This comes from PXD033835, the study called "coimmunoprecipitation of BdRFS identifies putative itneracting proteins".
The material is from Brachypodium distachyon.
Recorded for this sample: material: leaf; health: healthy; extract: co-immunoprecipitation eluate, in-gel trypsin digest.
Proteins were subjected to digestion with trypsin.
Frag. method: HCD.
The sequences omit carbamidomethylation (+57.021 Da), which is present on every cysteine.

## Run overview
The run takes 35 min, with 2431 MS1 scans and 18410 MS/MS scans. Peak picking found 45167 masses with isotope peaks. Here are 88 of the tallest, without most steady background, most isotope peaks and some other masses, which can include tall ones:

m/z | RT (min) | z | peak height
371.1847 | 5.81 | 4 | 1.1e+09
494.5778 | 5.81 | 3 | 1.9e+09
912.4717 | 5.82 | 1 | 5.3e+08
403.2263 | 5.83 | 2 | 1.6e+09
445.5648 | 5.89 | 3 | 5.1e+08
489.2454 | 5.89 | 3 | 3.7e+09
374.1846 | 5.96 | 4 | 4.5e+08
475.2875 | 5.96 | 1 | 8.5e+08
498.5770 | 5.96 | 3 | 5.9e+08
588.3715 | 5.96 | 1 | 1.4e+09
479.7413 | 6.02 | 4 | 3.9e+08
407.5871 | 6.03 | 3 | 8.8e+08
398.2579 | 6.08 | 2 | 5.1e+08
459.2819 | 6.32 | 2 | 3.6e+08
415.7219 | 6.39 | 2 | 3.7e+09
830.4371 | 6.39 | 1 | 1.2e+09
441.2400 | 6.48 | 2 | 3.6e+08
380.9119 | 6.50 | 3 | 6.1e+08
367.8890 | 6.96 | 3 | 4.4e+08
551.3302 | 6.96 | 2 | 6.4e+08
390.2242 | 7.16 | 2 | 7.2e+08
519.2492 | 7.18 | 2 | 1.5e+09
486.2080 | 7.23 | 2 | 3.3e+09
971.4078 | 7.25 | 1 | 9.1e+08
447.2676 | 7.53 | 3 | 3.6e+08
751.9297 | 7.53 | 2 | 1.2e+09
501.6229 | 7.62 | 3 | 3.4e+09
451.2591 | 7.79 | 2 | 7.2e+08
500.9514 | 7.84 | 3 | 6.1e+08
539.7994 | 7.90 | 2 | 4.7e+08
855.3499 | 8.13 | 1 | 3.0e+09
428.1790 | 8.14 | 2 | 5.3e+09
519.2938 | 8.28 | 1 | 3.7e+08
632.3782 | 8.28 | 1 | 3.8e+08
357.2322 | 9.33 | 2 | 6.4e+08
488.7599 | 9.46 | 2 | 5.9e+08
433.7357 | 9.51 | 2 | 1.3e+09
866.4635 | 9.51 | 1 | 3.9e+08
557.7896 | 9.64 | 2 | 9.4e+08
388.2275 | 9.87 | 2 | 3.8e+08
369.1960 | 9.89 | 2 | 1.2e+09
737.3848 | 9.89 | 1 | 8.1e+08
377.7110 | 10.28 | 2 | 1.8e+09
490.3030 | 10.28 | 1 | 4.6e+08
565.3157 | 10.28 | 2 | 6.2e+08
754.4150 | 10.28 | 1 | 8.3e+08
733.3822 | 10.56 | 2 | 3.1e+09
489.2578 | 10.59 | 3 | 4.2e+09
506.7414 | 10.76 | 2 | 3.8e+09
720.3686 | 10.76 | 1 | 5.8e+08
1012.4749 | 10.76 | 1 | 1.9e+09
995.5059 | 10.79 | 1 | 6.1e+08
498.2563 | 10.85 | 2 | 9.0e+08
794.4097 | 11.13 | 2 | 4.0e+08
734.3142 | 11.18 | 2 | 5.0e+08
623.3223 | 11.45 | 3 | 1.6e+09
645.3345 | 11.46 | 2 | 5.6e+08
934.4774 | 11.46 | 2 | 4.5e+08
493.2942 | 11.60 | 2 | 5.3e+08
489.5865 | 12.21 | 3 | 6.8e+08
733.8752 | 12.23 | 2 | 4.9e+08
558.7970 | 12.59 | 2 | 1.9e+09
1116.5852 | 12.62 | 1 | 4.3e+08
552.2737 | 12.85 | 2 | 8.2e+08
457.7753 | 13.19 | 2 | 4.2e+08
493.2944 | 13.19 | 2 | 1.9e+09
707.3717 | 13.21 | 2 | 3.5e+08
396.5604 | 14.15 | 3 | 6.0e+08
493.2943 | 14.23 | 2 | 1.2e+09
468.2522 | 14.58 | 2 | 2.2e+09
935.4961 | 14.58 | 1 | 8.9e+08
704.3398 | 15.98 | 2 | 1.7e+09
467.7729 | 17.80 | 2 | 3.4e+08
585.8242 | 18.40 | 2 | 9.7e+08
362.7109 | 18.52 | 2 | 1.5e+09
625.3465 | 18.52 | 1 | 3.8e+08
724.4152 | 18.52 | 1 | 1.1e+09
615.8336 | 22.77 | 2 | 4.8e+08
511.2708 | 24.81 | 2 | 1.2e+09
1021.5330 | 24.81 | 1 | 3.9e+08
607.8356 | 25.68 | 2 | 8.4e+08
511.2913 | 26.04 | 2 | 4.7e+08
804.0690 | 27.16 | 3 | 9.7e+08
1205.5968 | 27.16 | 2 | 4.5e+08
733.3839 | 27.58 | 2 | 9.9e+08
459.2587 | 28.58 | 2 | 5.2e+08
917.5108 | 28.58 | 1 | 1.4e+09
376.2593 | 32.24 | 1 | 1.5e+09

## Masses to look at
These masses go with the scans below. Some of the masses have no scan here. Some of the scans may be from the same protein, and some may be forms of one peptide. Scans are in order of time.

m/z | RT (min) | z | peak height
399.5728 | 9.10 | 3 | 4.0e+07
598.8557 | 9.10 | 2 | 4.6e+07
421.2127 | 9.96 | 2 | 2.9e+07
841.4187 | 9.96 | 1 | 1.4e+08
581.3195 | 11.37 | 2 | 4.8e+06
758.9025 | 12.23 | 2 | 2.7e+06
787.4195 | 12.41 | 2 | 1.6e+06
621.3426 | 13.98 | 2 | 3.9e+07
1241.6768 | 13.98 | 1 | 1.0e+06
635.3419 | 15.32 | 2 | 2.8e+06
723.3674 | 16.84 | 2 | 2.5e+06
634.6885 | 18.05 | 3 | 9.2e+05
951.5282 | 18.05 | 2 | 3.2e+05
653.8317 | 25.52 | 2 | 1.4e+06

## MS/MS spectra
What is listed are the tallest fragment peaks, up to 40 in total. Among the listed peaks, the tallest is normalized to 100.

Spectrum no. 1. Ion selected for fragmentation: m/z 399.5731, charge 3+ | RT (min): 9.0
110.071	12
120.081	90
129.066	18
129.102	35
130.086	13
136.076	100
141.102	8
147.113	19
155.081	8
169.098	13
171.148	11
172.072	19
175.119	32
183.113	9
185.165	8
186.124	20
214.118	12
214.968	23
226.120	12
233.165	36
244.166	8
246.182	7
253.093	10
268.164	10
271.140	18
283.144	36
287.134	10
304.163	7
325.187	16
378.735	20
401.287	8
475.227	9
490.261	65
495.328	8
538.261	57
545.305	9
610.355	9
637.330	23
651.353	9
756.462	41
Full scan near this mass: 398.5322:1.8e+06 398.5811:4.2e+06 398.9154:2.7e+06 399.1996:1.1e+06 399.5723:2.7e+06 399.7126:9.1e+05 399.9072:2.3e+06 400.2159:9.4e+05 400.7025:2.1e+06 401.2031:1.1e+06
Top hit: AGNVVPGIKVDK (probable, 90%)
Protein: Fructose-bisphosphate aldolase (LOC100832935, I1GXE4)
Peak identities: y7 (756.462), y1-H2O (129.102), y7++ (378.735), y1 (147.113), b2 (129.066), y1-NH3 (130.086)

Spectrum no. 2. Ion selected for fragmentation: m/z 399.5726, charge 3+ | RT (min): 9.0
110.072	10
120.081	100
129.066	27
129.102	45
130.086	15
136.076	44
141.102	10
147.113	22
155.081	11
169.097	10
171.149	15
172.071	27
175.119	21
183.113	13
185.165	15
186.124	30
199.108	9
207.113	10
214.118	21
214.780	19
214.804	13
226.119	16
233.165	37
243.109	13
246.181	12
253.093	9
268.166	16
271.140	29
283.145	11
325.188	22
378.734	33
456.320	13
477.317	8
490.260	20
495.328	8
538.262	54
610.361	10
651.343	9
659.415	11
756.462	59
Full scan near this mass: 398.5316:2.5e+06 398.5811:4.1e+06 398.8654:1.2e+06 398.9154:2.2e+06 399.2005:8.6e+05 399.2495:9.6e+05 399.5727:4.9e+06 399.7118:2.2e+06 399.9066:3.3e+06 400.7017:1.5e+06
Same precursor as scan 1 and at about the same time. The peaks in common include scan 1's b2, y1, y7 and y7++.
Top hit: AGNVVPGIKVDK (probable, 90%)
Protein: Fructose-bisphosphate aldolase (LOC100832935, I1GXE4)
Peak identities: y7 (756.462), y1-H2O (129.102), y7++ (378.734), int GNV (271.140), b2 (129.066), y1 (147.113), int PGI (268.166), y1-NH3 (130.086), b3 (243.109), y6 (659.415), int PGIKV (495.328)

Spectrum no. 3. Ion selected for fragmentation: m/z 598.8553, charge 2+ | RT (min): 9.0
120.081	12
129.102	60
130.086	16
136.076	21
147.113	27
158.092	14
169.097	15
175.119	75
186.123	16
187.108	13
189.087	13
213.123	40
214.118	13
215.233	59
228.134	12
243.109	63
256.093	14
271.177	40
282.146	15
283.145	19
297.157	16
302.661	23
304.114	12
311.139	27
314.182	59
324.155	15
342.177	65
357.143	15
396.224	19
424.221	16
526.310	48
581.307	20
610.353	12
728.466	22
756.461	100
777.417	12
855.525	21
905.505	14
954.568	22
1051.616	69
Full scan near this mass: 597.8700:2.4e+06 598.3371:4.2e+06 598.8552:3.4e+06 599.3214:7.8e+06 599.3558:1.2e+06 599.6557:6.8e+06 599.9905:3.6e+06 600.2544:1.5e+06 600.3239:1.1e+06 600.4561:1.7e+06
Same neutral mass as scan 2, at another charge and at about the same time. The peaks in common include scan 2's b3, y1 and y7.
Top hit: AGNVVPGIKVDK (probable, 90%)
Protein: Fructose-bisphosphate aldolase (LOC100832935, I1GXE4)
Peak identities: y7 (756.461), y10-NH3 (1051.616), b4 (342.177), b3 (243.109), y1-H2O (129.102), a4 (314.182), y10-NH3++ (526.310), y1 (147.113), y8 (855.525), b5-NH3 (424.221), y1-NH3 (130.086), int PGIKVD (610.353)

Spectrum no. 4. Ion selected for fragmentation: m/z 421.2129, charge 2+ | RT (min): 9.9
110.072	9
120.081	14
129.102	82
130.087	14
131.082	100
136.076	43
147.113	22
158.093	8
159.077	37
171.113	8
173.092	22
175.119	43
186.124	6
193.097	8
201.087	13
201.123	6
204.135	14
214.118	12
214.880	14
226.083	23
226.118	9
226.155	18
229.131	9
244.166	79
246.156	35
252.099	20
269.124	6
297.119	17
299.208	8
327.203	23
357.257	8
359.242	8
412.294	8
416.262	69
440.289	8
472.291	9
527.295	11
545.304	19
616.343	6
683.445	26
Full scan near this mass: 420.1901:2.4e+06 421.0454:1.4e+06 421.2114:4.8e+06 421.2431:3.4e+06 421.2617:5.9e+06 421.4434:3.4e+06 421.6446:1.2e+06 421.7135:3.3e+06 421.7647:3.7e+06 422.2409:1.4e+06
Top hit: [-17.0265]-QNAEGLAR (secure, 99%)
Protein: Fructose-bisphosphate aldolase (LOC100832935, I1GXE4)
Peak identities: y4 (416.262), y1 (175.119), y2 (246.156), b2 (226.083), y5 (545.304), b3 (297.119), y5-H2O (527.295), y2-NH3 (229.131), y3 (359.242), y1-NH3 (158.093), y6 (616.343), a3 (269.124)

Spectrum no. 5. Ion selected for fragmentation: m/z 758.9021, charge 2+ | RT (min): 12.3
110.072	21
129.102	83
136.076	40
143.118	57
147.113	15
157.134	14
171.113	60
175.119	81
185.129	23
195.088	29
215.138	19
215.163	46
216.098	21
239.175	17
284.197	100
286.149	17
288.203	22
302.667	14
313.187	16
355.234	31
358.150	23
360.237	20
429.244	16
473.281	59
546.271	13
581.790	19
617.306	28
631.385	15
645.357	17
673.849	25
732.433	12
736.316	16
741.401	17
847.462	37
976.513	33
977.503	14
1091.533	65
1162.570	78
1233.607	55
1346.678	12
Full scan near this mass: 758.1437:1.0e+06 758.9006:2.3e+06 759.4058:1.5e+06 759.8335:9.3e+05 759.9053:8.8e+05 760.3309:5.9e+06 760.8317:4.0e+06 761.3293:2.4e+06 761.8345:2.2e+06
Top hit: GILAADES[+27.9949]TGTIGKR (probable, 85%)
Protein: Fructose-bisphosphate aldolase (LOC100832935, I1GXE4)
Peak identities: b3 (284.197), y1 (175.119), y11 (1162.570), y10 (1091.533), b2 (171.113), a2 (143.118), y12 (1233.607), y8 (847.462), y9 (976.513), b4 (355.234), y12++ (617.306), y13++ (673.849), int LA (185.129), y3 (360.237), int TI (215.138), y11++ (581.790), y6 (631.385), int LA-CO (157.134), y10++ (546.271), y7 (732.433)

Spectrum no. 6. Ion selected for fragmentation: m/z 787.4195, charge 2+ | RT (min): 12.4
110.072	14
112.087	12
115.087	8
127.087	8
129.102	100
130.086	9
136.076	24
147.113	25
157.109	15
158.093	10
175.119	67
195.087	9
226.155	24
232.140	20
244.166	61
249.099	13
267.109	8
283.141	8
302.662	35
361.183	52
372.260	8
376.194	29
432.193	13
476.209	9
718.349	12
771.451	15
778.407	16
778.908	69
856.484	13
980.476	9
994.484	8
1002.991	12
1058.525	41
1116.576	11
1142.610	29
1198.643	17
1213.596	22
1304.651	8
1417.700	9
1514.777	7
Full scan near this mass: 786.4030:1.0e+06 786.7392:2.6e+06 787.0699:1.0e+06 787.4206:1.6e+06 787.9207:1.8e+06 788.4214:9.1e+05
Top hit: RLASISVENVESNR (probable, 90%)
Protein: Fructose-bisphosphate aldolase (LOC100832935, I1GXE4)
Peak identities: precursor-NH3++ (778.908), y1 (175.119), y3 (376.194), b11 (1198.643), precursor-H2O++ (778.407), y1-H2O (157.109), b8 (856.484), imm. R-NH3 (112.087), y6 (718.349), y1-NH3 (158.093), y12 (1304.651)

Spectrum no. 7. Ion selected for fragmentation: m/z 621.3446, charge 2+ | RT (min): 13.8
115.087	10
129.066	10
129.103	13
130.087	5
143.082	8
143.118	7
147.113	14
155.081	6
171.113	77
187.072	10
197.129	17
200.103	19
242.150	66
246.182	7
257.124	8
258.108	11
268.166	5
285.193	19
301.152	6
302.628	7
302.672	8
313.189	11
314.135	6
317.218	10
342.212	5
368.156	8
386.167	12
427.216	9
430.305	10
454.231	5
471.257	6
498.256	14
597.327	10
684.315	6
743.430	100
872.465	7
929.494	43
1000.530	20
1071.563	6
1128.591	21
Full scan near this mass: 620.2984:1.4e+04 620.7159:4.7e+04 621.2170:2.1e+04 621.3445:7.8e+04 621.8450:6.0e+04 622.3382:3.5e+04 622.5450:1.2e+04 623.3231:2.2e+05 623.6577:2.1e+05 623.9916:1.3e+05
Top hit: IGAAGEPSELAVK (secure, 99%)
Protein: Fructose-bisphosphate aldolase (LOC100832935, I1GXE4)
Peak identities: y7 (743.430), b2 (171.113), b3 (242.150), y9 (929.494), y12 (1128.591), y10 (1000.530), int GAA (200.103), a4 (285.193), int PSELA (498.256), y1 (147.113), y1-H2O (129.103), b4 (313.189), int AGE (258.108), int PSELAV (597.327), int GA (129.066), y3 (317.218), int AA-CO (115.087), int GE (187.072), y4 (430.305), int PSEL (427.216), int AA (143.082), int GAAG (257.124), a2 (143.118), y2 (246.182), y8 (872.465), y11 (1071.563), int EPS (314.135), y1-NH3 (130.087)

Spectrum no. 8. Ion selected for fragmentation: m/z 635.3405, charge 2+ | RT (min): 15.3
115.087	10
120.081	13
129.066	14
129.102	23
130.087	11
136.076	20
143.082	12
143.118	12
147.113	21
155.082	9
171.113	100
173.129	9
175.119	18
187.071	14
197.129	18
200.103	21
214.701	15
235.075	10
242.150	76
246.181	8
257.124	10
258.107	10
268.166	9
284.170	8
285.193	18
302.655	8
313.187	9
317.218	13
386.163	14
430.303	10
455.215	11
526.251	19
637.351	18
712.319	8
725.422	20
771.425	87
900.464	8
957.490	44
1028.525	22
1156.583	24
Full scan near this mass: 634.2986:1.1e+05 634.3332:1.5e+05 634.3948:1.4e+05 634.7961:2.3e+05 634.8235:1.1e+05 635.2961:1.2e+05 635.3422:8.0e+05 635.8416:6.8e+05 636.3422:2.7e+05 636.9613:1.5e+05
Compared with scan 7, the neutral mass is about 27.99 Da heavier. The peaks in common include that scan's b2, b3, b4, y1, y2, y3 and y4. Shifted by that mass: that scan's y7 to 771.425, y8 to 900.464, y9 to 957.490, y10 to 1028.525, y12 to 1156.583.
Top hit: IGAAGEPS[+27.9949]ELAVK (probable, 85%)
Protein: Fructose-bisphosphate aldolase (LOC100832935, I1GXE4)
Peak identities: b2 (171.113), y7 (771.425), b3 (242.150), y9 (957.490), y12 (1156.583), y1-H2O (129.102), y10 (1028.525), int GAA (200.103), y1 (147.113), int PS[+27.9949]ELA (526.251), a4 (285.193), int GE (187.071), int GA (129.066), y3 (317.218), int AA (143.082), a2 (143.118), int PS[+27.9949]EL (455.215), y1-NH3 (130.087), int GAAG (257.124), int AGE (258.107), int AA-CO (115.087), y4 (430.303), b4 (313.187), y8 (900.464), y2 (246.181)

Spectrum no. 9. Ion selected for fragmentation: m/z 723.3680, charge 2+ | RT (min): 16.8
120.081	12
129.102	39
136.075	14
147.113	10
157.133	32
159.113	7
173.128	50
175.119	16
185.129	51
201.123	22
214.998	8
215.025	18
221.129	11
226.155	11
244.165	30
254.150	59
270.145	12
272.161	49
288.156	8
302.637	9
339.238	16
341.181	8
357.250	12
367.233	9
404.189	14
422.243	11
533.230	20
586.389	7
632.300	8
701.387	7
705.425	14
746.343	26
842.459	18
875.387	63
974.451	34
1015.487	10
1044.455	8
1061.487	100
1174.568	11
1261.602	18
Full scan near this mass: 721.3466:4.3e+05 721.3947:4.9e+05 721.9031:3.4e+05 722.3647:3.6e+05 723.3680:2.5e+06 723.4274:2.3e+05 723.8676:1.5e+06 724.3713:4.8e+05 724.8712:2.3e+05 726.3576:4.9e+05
Top hit: LASISVENVES[+27.9949]NR (probable, 90%)
Protein: Fructose-bisphosphate aldolase (LOC100832935, I1GXE4)
Peak identities: y9 (1061.487), y7 (875.387), b3-H2O (254.150), b2 (185.129), int SI-CO (173.128), b3 (272.161), y8 (974.451), a2 (157.133), a3 (244.165), y6 (746.343), int SI (201.123), y4 (533.230), y11 (1261.602), y1 (175.119), y3 (404.189), int SIS-H2O (270.145), y10 (1174.568), b4-H2O (367.233), int SIS (288.156), y9-NH3 (1044.455), y5 (632.300)

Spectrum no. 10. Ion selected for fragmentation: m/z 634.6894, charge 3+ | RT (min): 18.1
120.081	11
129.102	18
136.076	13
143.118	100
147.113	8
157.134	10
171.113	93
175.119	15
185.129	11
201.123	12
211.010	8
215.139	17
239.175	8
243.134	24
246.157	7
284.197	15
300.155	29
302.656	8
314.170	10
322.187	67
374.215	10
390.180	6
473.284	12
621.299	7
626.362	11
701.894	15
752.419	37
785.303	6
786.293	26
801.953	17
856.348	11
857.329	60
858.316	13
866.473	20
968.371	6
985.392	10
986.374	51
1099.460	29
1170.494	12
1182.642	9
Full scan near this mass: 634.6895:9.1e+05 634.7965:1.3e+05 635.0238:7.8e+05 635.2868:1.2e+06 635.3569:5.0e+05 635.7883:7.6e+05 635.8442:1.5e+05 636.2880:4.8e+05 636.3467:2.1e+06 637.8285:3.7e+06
Top hit: GIEVTSISRPIKPSDFR (probable, 90%)
Protein: acid phosphatase (LOC100823083, I1I9E8)
Peak identities: a2 (143.118), b2 (171.113), y2 (322.187), y13++ (752.419), b3 (300.155), int IE (243.134), y15++ (866.473), y14++ (801.953), int IE-CO (215.139), y1 (175.119), y12++ (701.894), int VT (201.123), imm. F (120.081), y5 (621.299)

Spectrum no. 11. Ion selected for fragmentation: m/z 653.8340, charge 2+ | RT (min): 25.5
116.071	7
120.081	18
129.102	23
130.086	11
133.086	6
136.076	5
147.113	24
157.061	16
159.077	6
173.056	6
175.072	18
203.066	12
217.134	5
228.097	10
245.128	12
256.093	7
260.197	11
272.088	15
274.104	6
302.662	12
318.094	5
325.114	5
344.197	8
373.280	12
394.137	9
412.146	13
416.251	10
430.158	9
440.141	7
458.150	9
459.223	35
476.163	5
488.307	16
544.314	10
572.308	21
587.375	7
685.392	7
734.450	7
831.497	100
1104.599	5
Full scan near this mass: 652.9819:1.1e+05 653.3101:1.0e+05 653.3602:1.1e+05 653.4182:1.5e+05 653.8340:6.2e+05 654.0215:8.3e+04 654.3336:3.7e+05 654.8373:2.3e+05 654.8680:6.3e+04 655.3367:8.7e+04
Top hit: SS[+27.9949]DGTPFVDILK (outside chance, 30%); or S[+27.9949]SDGTPFVDILK (outside chance, 30%); or SSDGT[+27.9949]PFVDILK (outside chance, 25%)
Protein: Fructose-bisphosphate aldolase (LOC100832935, I1GXE4)
Peak identities under the best match: y7 (831.497), int PFVD (459.223), y1 (147.113), y1-H2O (129.102), int PFVDI (572.308), a2 (175.072), imm. F (120.081), y4 (488.307), int PF (245.128), b2 (203.066), y3 (373.280), y1-NH3 (130.086), y2 (260.197), y7++ (416.251), b5-H2O (458.150), int PFV (344.197), int PFVDIL (685.392), y5 (587.375), y6 (734.450), int DGT-H2O (256.093), int GT (159.077), int DGT (274.104), int DG (173.056), b5 (476.163), int PF-CO (217.134), b3 (318.094), y10 (1104.599)

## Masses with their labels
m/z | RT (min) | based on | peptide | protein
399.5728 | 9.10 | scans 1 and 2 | AGNVVPGIKVDK | Fructose-bisphosphate aldolase (I1GXE4)
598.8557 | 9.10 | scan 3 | AGNVVPGIKVDK | Fructose-bisphosphate aldolase (I1GXE4)
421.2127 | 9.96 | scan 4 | [-17.0265]-QNAEGLAR | Fructose-bisphosphate aldolase (I1GXE4)
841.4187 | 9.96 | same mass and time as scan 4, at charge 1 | [-17.0265]-QNAEGLAR | Fructose-bisphosphate aldolase (I1GXE4)
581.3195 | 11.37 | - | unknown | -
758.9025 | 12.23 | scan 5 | GILAADES[+27.9949]TGTIGKR | Fructose-bisphosphate aldolase (I1GXE4)
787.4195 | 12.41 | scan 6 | RLASISVENVESNR | Fructose-bisphosphate aldolase (I1GXE4)
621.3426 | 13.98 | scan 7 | IGAAGEPSELAVK | Fructose-bisphosphate aldolase (I1GXE4)
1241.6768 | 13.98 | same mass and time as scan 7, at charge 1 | IGAAGEPSELAVK | Fructose-bisphosphate aldolase (I1GXE4)
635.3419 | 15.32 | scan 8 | IGAAGEPS[+27.9949]ELAVK | Fructose-bisphosphate aldolase (I1GXE4)
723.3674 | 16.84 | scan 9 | LASISVENVES[+27.9949]NR | Fructose-bisphosphate aldolase (I1GXE4)
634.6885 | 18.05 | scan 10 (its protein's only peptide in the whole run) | GIEVTSISRPIKPSDFR | acid phosphatase (I1I9E8) (rests on one peptide)
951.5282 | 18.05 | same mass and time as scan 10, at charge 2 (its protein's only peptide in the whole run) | GIEVTSISRPIKPSDFR | acid phosphatase (I1I9E8) (rests on one peptide)
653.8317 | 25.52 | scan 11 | SS[+27.9949]DGTPFVDILK (site uncertain) | Fructose-bisphosphate aldolase (I1GXE4)

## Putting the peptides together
- Scans 1, 2, 3, 4, 5, 6, 7, 8, 9 and 11: 7 peptides of Fructose-bisphosphate aldolase (LOC100832935, I1GXE4). These scans cover residues 25-52, 83-106 and 149-169 of its 360 residues.